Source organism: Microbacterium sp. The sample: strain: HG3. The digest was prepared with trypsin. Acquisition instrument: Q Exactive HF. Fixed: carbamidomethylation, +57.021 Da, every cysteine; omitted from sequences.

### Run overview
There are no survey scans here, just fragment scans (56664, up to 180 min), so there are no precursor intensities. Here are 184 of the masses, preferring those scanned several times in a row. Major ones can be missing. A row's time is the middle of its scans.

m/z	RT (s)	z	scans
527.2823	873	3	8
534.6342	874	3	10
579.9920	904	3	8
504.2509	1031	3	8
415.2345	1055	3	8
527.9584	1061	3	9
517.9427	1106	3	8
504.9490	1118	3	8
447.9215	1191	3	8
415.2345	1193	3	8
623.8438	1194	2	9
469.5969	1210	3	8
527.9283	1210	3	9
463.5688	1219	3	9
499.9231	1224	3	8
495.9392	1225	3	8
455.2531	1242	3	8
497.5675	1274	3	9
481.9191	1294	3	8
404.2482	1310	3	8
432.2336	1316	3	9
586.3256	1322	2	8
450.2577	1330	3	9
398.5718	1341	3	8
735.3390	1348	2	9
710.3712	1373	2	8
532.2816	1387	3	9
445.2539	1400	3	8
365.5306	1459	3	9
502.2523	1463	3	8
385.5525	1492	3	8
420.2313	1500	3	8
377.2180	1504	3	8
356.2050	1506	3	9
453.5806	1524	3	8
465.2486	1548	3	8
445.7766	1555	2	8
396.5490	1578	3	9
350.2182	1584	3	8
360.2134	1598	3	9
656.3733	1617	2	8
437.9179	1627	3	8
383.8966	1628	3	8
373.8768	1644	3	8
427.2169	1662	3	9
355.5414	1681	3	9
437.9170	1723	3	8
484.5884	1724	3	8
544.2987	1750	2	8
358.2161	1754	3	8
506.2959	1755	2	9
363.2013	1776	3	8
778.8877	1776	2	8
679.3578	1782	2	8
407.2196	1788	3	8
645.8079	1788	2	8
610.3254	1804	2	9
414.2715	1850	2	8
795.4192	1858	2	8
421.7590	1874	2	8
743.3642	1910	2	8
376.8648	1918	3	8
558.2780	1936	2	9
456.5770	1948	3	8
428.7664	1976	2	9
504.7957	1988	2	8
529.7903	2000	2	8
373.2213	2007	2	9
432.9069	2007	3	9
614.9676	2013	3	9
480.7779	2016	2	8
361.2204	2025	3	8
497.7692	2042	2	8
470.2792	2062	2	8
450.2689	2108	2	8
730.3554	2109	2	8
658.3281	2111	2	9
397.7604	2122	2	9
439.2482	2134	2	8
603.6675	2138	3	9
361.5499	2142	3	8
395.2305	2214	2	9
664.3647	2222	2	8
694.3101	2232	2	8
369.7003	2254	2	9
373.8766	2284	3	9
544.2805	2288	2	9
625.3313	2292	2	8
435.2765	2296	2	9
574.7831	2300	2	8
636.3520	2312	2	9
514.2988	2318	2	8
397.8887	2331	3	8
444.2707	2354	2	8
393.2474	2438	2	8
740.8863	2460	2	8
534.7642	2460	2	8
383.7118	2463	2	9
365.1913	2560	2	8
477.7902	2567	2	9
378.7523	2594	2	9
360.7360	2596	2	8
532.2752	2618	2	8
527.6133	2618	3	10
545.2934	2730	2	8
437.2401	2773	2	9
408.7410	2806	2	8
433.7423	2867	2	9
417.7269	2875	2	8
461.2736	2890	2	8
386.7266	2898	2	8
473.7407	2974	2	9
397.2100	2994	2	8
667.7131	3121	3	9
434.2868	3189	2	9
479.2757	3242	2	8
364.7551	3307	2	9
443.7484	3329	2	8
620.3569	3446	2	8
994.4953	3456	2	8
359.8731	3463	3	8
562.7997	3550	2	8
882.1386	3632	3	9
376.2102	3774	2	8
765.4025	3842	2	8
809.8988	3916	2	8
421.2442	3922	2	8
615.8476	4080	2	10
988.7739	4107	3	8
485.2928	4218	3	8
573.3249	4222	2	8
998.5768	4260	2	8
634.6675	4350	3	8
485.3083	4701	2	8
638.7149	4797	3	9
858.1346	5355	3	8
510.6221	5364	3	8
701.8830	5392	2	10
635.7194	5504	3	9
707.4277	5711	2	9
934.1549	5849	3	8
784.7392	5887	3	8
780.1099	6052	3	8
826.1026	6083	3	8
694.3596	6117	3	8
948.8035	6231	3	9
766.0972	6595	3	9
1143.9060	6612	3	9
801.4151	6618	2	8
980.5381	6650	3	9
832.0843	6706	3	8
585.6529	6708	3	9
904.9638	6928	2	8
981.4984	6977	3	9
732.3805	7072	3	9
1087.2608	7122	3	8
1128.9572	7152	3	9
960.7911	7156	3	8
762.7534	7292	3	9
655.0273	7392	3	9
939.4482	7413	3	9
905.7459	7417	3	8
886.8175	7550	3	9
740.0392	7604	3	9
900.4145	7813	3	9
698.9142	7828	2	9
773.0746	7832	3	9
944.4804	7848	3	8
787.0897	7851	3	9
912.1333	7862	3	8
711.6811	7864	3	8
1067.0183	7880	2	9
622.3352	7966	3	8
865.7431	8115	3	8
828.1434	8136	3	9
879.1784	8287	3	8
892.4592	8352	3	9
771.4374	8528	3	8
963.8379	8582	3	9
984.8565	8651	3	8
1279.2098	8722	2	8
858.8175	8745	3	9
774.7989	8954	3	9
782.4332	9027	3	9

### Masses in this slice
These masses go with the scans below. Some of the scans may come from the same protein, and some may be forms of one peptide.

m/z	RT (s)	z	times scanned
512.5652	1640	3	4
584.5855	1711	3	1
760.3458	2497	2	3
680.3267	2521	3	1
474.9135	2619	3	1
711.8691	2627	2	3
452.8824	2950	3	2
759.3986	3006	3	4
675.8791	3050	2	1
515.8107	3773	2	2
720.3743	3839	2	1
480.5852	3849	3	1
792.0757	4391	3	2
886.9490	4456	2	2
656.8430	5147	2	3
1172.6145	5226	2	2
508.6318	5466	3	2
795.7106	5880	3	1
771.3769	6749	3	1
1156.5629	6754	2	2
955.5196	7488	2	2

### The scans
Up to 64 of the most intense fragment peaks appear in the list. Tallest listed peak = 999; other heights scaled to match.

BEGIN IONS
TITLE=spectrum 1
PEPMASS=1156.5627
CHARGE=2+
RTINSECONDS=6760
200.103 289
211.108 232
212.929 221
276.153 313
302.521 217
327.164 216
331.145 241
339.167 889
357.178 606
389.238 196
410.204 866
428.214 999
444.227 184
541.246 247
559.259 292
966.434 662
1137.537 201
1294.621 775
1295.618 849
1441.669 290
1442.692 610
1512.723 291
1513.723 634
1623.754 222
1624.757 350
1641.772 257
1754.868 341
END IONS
Marked peaks: y2 at 276.153, y3 at 389.238, y8 at 966.434, y12 at 1294.621, y13 at 1441.669, y14 at 1512.723, b3 at 357.178, b4 at 428.214, b5 at 559.259, y15-17 at 1623.754, b2-18 at 211.108, b3-18 at 339.167, b4-18 at 410.204, b5-18 at 541.246, int(QA) at 200.103, int(QAM) at 331.145, int(QAMI) at 444.227, y12 13C at 1295.618, y15-17 13C at 1624.757
Candidate: EVQAMIQAFGTGIGEEFDIEK (confidence 0.90)
Protein: DNA gyrase subunit B (gyrB, A0AAD3X1S0, Microbacterium maritypicum)

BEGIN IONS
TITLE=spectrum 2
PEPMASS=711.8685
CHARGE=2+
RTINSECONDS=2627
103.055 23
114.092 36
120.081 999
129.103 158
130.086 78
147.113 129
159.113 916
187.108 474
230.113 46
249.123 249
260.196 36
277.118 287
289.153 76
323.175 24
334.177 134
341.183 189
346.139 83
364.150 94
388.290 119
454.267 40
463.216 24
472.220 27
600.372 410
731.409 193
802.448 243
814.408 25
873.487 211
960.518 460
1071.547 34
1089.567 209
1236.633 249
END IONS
Marked peaks: y1 at 147.113, y2 at 260.196, y3 at 388.290, y5 at 600.372, y6 at 731.409, y7 at 802.448, y8 at 873.487, y9 at 960.518, y10 at 1089.567, y11 at 1236.633, b2 at 187.108, b3 at 334.177, b4 at 463.216, y1-18 at 129.103, y1-17 at 130.086, y10-18 at 1071.547, a2 at 159.113, int(SAA) at 230.113, int(FE-28) at 249.123, int(FE) at 277.118, int(PDK) at 341.183, int(FES-18) at 346.139, int(FES) at 364.150, int(PDKL) at 454.267, int(MPDK) at 472.220, imm. F at 120.081
Candidate: SVFESAAMPDKLK (confidence 0.99)
Protein: DNA gyrase subunit B (gyrB, A0AAD3X1S0, Microbacterium maritypicum)

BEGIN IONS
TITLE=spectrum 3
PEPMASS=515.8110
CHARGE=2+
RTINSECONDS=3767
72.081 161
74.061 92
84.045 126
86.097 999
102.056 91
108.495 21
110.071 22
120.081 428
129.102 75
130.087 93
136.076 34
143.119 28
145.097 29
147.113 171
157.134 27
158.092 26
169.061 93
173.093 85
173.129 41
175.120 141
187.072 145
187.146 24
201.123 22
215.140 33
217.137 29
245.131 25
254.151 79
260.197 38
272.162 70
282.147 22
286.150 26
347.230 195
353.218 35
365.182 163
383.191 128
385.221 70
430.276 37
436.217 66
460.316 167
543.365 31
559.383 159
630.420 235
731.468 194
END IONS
Marked peaks: y1 at 147.113, y2 at 260.197, y3 at 347.230, y4 at 460.316, y5 at 559.383, y6 at 630.420, y7 at 731.468, b2 at 187.072, y1-18 at 129.102, y1-17 at 130.087, b2-18 at 169.061, b3-18 at 282.147, b4-18 at 383.191, a1 at 102.056, a3 at 272.162, int(TA-28) at 145.097, int(TA) at 173.093, int(IS-28) at 173.129, int(LT-28) at 187.146, int(IS) at 201.123, int(LT) at 215.140, imm. V at 72.081, imm. T at 74.061, imm. E-18 at 84.045, imm. L/I at 86.097
Candidate: EGLTAVISIK (confidence 0.99)
Protein: DNA gyrase subunit B (gyrB, A0AAD3X1S0, Microbacterium maritypicum)

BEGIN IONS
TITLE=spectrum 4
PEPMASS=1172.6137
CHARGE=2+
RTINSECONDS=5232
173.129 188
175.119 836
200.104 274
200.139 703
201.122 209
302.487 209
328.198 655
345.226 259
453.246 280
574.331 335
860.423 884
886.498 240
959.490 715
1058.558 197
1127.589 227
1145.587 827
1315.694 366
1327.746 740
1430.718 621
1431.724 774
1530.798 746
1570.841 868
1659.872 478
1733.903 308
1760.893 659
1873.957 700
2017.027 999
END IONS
Marked peaks: y1 at 175.119, y3 at 345.226, y8 at 886.498, y12 at 1327.746, y15 at 1570.841, y16 at 1733.903, y19 at 2017.027, b2 at 200.139, b3 at 328.198
Candidate: AKQPGEYGADSIQILEGLEAVR (confidence 0.90)
Protein: DNA gyrase subunit B (gyrB, A0AAD3X1S0, Microbacterium maritypicum)
Further peaks fit a co-eluting peptide: TVAQALTEVDGLSVVGGGDSAAAVR [z=2] - b2 at 201.122, y6 at 574.331, y10 at 860.423, y11 at 959.490, y12 at 1058.558, y13 at 1145.587, y15 at 1315.694, y16 at 1430.718

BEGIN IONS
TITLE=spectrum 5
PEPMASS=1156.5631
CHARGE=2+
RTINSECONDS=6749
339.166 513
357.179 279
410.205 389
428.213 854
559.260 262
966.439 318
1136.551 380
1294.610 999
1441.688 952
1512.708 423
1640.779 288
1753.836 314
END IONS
Same precursor as scan 1 and at about the same time. The peaks in common include scan 1's b3, b4, b5, y8, y12, y13 and y14.
Marked peaks: y8 at 966.439, y10 at 1136.551, y12 at 1294.610, y13 at 1441.688, y14 at 1512.708, y15 at 1640.779, y16 at 1753.836, b3 at 357.179, b4 at 428.213, b5 at 559.260, b3-18 at 339.166, b4-18 at 410.205
Candidate: EVQAMIQAFGTGIGEEFDIEK (confidence 0.90)
Protein: DNA gyrase subunit B (gyrB, A0AAD3X1S0, Microbacterium maritypicum)

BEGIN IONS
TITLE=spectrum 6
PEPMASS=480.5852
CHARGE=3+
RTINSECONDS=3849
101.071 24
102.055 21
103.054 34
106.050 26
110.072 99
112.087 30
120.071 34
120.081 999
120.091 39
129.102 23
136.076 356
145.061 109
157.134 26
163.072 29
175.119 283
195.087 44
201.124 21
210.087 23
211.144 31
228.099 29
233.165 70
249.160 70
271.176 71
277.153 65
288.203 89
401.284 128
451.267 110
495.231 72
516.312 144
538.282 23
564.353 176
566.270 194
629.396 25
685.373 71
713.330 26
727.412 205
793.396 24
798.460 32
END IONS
Marked peaks: y1 at 175.119, y2 at 288.203, y3 at 451.267, y4 at 564.353, y5 at 727.412, b2 at 195.087, b5 at 495.231, b6 at 566.270, b7 at 713.330, y2-17 at 271.176, int(YL-28) at 249.160, int(YL) at 277.153, imm. H at 110.072, imm. R-17 at 112.087, imm. F at 120.081, imm. Y at 136.076
Candidate: HGVSNAFYLYLR (confidence 0.99)
Protein: 3,4-dihydroxyphenylacetate 2,3-dioxygenase (hpaD, A0ACD4B909, Microbacterium maritypicum)

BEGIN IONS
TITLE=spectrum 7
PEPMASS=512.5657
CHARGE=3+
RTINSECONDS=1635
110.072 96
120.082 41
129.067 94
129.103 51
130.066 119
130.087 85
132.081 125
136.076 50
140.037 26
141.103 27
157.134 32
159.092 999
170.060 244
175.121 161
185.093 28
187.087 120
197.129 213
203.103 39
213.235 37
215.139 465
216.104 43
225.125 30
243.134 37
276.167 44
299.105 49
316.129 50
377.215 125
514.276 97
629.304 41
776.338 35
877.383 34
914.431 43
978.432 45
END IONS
Marked peaks: y1 at 175.121, y2 at 276.167, y3 at 377.215, y4 at 514.276, y5 at 629.304, y6 at 776.338, y7 at 877.383, y8 at 978.432, b2 at 243.134, y8-64 at 914.431, b2-18 at 225.125, a2 at 215.139, int(TT-18) at 185.093, int(TT) at 203.103, int(WE) at 316.129, imm. H at 110.072, imm. W at 159.092
Candidate: ELWETTM[+15.9949]DHTTR (confidence 0.99)
Protein: DNA gyrase subunit B (gyrB, A0AAD3X1S0, Microbacterium maritypicum)

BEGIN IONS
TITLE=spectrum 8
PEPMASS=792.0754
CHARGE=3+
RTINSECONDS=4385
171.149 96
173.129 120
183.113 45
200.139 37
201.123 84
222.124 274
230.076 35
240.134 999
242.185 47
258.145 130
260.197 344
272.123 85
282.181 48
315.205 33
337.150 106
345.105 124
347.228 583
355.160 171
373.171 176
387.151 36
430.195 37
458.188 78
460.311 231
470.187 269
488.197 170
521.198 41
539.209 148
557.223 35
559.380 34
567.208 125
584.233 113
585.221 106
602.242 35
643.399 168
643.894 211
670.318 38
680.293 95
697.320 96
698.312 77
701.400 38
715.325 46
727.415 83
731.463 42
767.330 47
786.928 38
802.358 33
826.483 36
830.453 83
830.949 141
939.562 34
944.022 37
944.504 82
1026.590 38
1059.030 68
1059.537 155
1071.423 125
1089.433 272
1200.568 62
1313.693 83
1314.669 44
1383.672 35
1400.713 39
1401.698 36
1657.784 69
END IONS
Relative to scan 3, this peptide measures about 1343.60 Da heavier. Recurring here: that scan's y2, y3, y4, y5 and y7.
Marked peaks: y2 at 260.197, y3 at 347.228, y4 at 460.311, y5 at 559.380, y7 at 731.463, y12^2 at 643.399, y15^2 at 786.928, y16^2 at 830.453, y18^2 at 944.022, y20^2 at 1059.030, b2 at 258.145, b3 at 373.171, b4 at 488.197, b5 at 602.242, b6 at 715.325, b7 at 802.358, b8^2 at 430.195, b10 at 1089.433, y2-18 at 242.185, b2-18 at 240.134, b3-18 at 355.160, b4-18 at 470.187, b5-18 at 584.233, b5-17 at 585.221, b6-18 at 697.320, b10-18 at 1071.423, int(LS-28) at 173.129, int(LS-18) at 183.113, int(LS) at 201.123, int(DN) at 230.076, int(DDN) at 345.105, int(GDDV) at 387.151, int(DDNL) at 458.188, y12^2 13C at 643.894, y16^2 13C at 830.949, y20^2 13C at 1059.537
Candidate: EKDDNLSGDDVREGLTAVISIK (confidence 0.99)
Protein: DNA gyrase subunit B (gyrB, A0AAD3X1S0, Microbacterium maritypicum)

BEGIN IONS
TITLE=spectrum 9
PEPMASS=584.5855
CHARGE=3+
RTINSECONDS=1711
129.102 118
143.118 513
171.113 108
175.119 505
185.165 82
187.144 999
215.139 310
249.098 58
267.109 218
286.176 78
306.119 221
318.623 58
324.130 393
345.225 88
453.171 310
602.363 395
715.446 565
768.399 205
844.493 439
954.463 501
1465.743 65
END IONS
Marked peaks: -
Candidate: unassigned

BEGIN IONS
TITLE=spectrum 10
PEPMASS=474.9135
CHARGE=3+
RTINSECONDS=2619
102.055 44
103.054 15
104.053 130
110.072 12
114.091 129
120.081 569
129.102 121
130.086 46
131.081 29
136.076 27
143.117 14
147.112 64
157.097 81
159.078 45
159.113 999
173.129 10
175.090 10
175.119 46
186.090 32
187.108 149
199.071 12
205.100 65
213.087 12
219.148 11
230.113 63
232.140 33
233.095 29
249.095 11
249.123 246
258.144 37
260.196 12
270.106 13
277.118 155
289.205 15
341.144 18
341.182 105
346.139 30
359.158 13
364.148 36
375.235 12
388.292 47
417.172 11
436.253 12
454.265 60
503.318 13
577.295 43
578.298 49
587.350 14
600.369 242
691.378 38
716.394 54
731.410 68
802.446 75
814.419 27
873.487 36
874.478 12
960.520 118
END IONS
Same neutral mass as scan 2, at another charge and at about the same time. Recurring here: scan 2's y1, y2, y3, y5, y6, y7, y8 and y9.
Marked peaks: y1 at 147.112, y2 at 260.196, y3 at 388.292, y4 at 503.318, y5 at 600.369, y6 at 731.410, y7 at 802.446, y8 at 873.487, y9 at 960.520, b2 at 187.108, y1-18 at 129.102, y1-17 at 130.086, a2 at 159.113, int(PD) at 213.087, int(SAA) at 230.113, int(FE-28) at 249.123, int(FE) at 277.118, int(PDK) at 341.182, int(FES-18) at 346.139, int(ESAA) at 359.158, int(FES) at 364.148, int(PDKL) at 454.265, imm. E at 102.055, imm. M at 104.053, imm. F at 120.081
Candidate: SVFESAAMPDKLK (confidence 0.99)
Protein: DNA gyrase subunit B (gyrB, A0AAD3X1S0, Microbacterium maritypicum)

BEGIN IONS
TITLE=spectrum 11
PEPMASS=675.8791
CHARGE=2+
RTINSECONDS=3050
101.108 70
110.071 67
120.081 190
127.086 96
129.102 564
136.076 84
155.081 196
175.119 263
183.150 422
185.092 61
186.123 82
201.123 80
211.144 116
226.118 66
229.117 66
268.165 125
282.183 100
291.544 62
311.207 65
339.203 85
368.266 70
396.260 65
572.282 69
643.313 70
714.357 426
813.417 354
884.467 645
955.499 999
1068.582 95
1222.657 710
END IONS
Marked peaks: y1 at 175.119, y4 at 572.282, y5 at 643.313, y6 at 714.357, y7 at 813.417, y8 at 884.467, y9 at 955.499, y10 at 1068.582, y12 at 1222.657, b2 at 186.123, b4 at 396.260, a1 at 101.108, a4 at 368.266, int(GP-28) at 127.086, int(GP) at 155.081, int(PI-28) at 183.150, int(PI) at 211.144, int(GPI) at 268.165, int(PIA) at 282.183, int(GPIA) at 339.203, imm. F at 120.081, imm. Y at 136.076
Candidate: KGPIAAVAAFSYR (confidence 0.99)
Protein: 3,4-dihydroxyphenylacetate 2,3-dioxygenase (hpaD, A0ACD4B909, Microbacterium maritypicum)

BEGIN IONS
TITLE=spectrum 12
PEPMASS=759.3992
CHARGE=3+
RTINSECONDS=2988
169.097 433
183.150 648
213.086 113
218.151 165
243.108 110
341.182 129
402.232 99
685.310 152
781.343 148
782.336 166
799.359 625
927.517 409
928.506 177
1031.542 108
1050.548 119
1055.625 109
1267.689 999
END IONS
Marked peaks: -
Candidate: unassigned

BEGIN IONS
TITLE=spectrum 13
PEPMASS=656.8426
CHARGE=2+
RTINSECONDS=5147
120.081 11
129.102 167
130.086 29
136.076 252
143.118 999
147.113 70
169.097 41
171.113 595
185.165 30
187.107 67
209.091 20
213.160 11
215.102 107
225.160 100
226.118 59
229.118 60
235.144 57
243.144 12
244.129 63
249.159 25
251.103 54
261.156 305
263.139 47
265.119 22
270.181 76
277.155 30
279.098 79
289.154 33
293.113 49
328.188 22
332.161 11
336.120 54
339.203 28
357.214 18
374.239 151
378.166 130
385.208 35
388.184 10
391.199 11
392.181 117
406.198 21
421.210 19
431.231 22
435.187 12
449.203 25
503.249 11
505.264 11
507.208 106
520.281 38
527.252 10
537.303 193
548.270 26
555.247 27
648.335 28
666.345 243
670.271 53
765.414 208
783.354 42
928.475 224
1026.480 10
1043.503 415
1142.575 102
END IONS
Marked peaks: y1 at 147.113, y2 at 261.156, y3 at 374.239, y4 at 537.303, y5 at 666.345, y6 at 765.414, y7 at 928.475, y8 at 1043.503, y9 at 1142.575, b2 at 171.113, b3 at 270.181, b4 at 385.208, b5 at 548.270, y1-18 at 129.102, y1-17 at 130.086, y2-18 at 243.144, y2-17 at 244.129, y3-17 at 357.214, y4-17 at 520.281, y8-17 at 1026.480, a2 at 143.118, prec-17^2 at 648.335, int(LV-28) at 185.165, int(VD-28) at 187.107, int(LV) at 213.160, int(VD) at 215.102, int(VE) at 229.118, int(YV-28) at 235.144, int(YL-28) at 249.159, int(DY-28) at 251.103, int(YV) at 263.139, int(EY-28) at 265.119, int(YL) at 277.155, int(DY) at 279.098, int(EY) at 293.113, int(LVD) at 328.188, int(VDY) at 378.166, int(EYL-18) at 388.184, int(YLN) at 391.199, int(YVE) at 392.181, int(EYL) at 406.198, int(VEYL) at 505.264, int(DYVE) at 507.208, int(YVEY) at 555.247, imm. Y at 136.076
Candidate: GLVDYVEYLNK (confidence 0.99)
Protein: DNA gyrase subunit B (gyrB, A0AAD3X1S0, Microbacterium maritypicum)

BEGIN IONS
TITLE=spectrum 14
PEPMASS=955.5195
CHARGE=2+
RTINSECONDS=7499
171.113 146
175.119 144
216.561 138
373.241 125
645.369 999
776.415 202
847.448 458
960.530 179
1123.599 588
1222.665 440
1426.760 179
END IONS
Marked peaks: y1 at 175.119, y5 at 645.369, y6 at 776.415, y7 at 847.448, y8 at 960.530, y9 at 1123.599, y10 at 1222.665, y12 at 1426.760, b2 at 171.113
Candidate: GLIEAGFVYLAMPPLYR (confidence 0.99)
Protein: DNA gyrase subunit B (gyrB, A0AAD3X1S0, Microbacterium maritypicum)

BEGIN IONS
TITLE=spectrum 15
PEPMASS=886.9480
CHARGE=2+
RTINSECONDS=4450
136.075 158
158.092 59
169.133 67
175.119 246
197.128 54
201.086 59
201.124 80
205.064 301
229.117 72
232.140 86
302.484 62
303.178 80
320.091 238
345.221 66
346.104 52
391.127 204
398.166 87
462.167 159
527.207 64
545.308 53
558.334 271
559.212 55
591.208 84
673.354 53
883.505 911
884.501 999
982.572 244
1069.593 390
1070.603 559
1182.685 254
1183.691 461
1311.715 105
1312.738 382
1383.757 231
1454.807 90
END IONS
Marked peaks: y1 at 175.119, y2 at 232.140, y5 at 558.334, y6 at 673.354, y8 at 883.505, y9 at 982.572, y10 at 1069.593, y11 at 1182.685, y12 at 1311.715, b2 at 205.064, b3 at 320.091, b4 at 391.127, b5 at 462.167, b6 at 591.208, y1-17 at 158.092, b5-64 at 398.166, b6-64 at 527.207, int(VP-28) at 169.133, int(VP) at 197.128, int(AE) at 201.086, int(LS) at 201.124, int(LD) at 229.117, y8 13C at 884.501
Candidate: M[+15.9949]GDAAELSVPLDVQVGR (confidence 0.99)

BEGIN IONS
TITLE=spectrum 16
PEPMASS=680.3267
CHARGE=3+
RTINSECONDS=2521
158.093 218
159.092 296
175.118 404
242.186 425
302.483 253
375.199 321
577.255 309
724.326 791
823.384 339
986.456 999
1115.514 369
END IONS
Marked peaks: y1 at 175.118, y3 at 375.199, y5 at 577.255, y6 at 724.326, y8 at 986.456, b2 at 242.186, y1-17 at 158.093, imm. W at 159.092
Candidate: LKWSNSAHEYVFSDAER (confidence 0.99)
Protein: DNA gyrase subunit B (gyrB, A0AAD3X1S0, Microbacterium maritypicum)

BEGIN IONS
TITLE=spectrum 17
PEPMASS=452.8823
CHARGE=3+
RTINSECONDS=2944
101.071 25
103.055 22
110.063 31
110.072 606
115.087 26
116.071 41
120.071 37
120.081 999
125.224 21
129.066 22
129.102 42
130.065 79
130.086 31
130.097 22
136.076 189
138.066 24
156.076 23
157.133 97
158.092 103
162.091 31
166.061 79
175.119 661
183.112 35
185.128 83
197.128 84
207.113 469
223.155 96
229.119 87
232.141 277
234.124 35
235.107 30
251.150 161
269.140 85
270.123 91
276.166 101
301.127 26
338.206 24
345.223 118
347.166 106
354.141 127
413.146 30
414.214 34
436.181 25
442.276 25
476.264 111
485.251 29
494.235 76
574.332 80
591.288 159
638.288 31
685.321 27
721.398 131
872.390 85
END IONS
Marked peaks: y1 at 175.119, y2 at 232.141, y3 at 347.166, y4 at 494.235, y6 at 638.288, y8 at 872.390, b2 at 235.107, b4 at 485.251, y1-17 at 158.092, b4-18^2 at 234.124, a2 at 207.113, int(AG-28) at 101.071, int(AG) at 129.066, int(LH-28) at 223.155, int(LH) at 251.150, int(HY) at 301.127, int(LHY) at 414.214, imm. H at 110.072, imm. F at 120.081, imm. Y at 136.076
Candidate: SFLHYAGSFDGR (confidence 0.99)

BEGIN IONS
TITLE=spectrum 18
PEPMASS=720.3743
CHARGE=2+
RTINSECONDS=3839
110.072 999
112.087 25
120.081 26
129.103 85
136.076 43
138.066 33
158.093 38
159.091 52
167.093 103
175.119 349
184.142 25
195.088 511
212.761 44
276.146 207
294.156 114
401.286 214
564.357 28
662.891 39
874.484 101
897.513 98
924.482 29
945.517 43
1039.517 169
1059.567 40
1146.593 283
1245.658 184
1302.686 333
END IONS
Same neutral mass as scan 6, at another charge and at about the same time. Recurring here: scan 6's b2, y1 and y4.
Marked peaks: y1 at 175.119, y4 at 564.357, y6 at 874.484, y7 at 945.517, y8 at 1059.567, y9 at 1146.593, y10 at 1245.658, y11 at 1302.686, b2 at 195.088, b3 at 294.156, y1-17 at 158.093, b3-18 at 276.146, a2 at 167.093, imm. H at 110.072, imm. R-17 at 112.087, imm. F at 120.081, imm. Y at 136.076
Candidate: HGVSNAFYLYLR (confidence 0.99)
Protein: 3,4-dihydroxyphenylacetate 2,3-dioxygenase (hpaD, A0ACD4B909, Microbacterium maritypicum)

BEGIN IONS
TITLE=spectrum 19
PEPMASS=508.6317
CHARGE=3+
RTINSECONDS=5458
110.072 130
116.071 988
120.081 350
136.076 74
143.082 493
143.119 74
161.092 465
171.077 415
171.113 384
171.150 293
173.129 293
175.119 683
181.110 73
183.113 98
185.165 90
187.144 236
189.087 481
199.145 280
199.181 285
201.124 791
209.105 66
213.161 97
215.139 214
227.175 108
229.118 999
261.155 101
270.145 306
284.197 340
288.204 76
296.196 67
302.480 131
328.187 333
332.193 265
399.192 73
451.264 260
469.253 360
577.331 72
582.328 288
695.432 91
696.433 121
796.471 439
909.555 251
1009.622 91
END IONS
Marked peaks: y3 at 261.155, y4 at 332.193, y5 at 469.253, y6 at 582.328, y7 at 695.432, y8 at 796.471, y9 at 909.555, b2 at 189.087, b2-18 at 171.077, b3-18 at 270.145, b4-18 at 399.192, a2 at 161.092, int(VEV) at 328.187, imm. H at 110.072
Candidate: STVEVVLTILHAGGK (confidence 0.99)
Protein: DNA gyrase subunit B (gyrB, A0AAD3X1S0, Microbacterium maritypicum)

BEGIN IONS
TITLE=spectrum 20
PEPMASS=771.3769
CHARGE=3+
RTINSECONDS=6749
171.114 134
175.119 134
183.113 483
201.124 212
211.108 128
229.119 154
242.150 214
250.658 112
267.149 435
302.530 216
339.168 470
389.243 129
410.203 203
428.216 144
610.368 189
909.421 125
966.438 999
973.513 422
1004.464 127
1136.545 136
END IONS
The same neutral mass as scan 1, in a different charge state and at about the same time. The peaks in common include scan 1's b4, y3 and y8.
Marked peaks: y3 at 389.243, y7 at 909.421, y8 at 966.438, y10 at 1136.545, b2 at 229.119, b4 at 428.216, b2-18 at 211.108, b3-18 at 339.168, b4-18 at 410.203, a2 at 201.124, int(GI) at 171.114, int(IQ) at 242.150
Candidate: EVQAMIQAFGTGIGEEFDIEK (confidence 0.90)
Protein: DNA gyrase subunit B (gyrB, A0AAD3X1S0, Microbacterium maritypicum)

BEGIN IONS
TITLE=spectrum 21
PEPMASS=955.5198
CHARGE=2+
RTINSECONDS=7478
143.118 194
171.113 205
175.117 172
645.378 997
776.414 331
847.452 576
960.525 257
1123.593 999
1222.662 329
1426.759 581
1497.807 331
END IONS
The same precursor as scan 14 and at about the same time. Shared peaks include scan 14's y1, y5, y6, y7, y8, y9, y10 and y12.
Marked peaks: y1 at 175.117, y5 at 645.378, y6 at 776.414, y7 at 847.452, y8 at 960.525, y9 at 1123.593, y10 at 1222.662, y12 at 1426.759, y13 at 1497.807, b2 at 171.113, a2 at 143.118
Candidate: GLIEAGFVYLAMPPLYR (confidence 0.99)
Protein: DNA gyrase subunit B (gyrB, A0AAD3X1S0, Microbacterium maritypicum)

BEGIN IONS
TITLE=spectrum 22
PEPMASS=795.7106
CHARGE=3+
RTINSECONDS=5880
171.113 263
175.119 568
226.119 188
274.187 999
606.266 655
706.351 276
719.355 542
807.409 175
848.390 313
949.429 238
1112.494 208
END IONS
Marked peaks: y1 at 175.119, y2 at 274.187, y5 at 606.266, y6 at 719.355, y7 at 848.390, y8 at 949.429, y9 at 1112.494, a2 at 171.113
Candidate: TPEDLDRAVEFYTELGCDVR (confidence 0.90)
Protein: 3,4-dihydroxyphenylacetate 2,3-dioxygenase (hpaD, A0ACD4B909, Microbacterium maritypicum)

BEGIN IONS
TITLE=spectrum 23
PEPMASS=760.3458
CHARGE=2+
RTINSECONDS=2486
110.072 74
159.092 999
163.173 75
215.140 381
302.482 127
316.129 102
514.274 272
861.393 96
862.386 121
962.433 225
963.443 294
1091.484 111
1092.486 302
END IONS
Compared with scan 7, the neutral mass is about 16.00 Da lighter. The peaks in common include that scan's y4. Moved by the same mass: that scan's y7 to 861.393, y8 to 962.433.
Marked peaks: y4 at 514.274, y7 at 861.393, y8 at 962.433, y9 at 1091.484, a2 at 215.140, int(WE) at 316.129, imm. H at 110.072, imm. W at 159.092
Candidate: ELWETTMDHTTR (confidence 0.90)
Protein: DNA gyrase subunit B (gyrB, A0AAD3X1S0, Microbacterium maritypicum)

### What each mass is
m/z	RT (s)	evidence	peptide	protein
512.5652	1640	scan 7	ELWETTM[+15.9949]DHTTR	gyrB
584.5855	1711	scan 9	unlabelled	-
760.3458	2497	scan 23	ELWETTMDHTTR	gyrB
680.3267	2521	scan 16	LKWSNSAHEYVFSDAER	gyrB
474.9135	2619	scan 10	SVFESAAMPDKLK	gyrB
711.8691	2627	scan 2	SVFESAAMPDKLK	gyrB
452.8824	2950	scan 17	SFLHYAGSFDGR	-
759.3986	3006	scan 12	unlabelled	-
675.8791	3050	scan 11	KGPIAAVAAFSYR	hpaD
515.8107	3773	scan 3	EGLTAVISIK	gyrB
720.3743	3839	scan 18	HGVSNAFYLYLR	hpaD
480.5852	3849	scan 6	HGVSNAFYLYLR	hpaD
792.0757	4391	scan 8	EKDDNLSGDDVREGLTAVISIK	gyrB
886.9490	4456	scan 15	M[+15.9949]GDAAELSVPLDVQVGR	-
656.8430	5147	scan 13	GLVDYVEYLNK	gyrB
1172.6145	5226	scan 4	AKQPGEYGADSIQILEGLEAVR	gyrB
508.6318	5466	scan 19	STVEVVLTILHAGGK	gyrB
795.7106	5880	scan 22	TPEDLDRAVEFYTELGCDVR	hpaD
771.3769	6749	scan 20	EVQAMIQAFGTGIGEEFDIEK	gyrB
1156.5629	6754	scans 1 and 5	EVQAMIQAFGTGIGEEFDIEK	gyrB
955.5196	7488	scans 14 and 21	GLIEAGFVYLAMPPLYR	gyrB

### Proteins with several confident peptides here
- Scans 1, 2, 3, 4, 5, 7, 8, 10, 13, 14, 16, 19, 20, 21 and 23: 10 peptides of DNA gyrase subunit B (gyrB, A0AAD3X1S0, Microbacterium maritypicum). These scans cover residues 5-26, 95-109, 243-253, 331-352, 422-434, 492-512, 545-578 and 611-622 of its 666 residues.
- Scans 6, 11, 18 and 22: 3 peptides of 3,4-dihydroxyphenylacetate 2,3-dioxygenase (hpaD, A0ACD4B909, Microbacterium maritypicum). These scans cover residues 91-103, 106-125 and 271-282 of its 387 residues.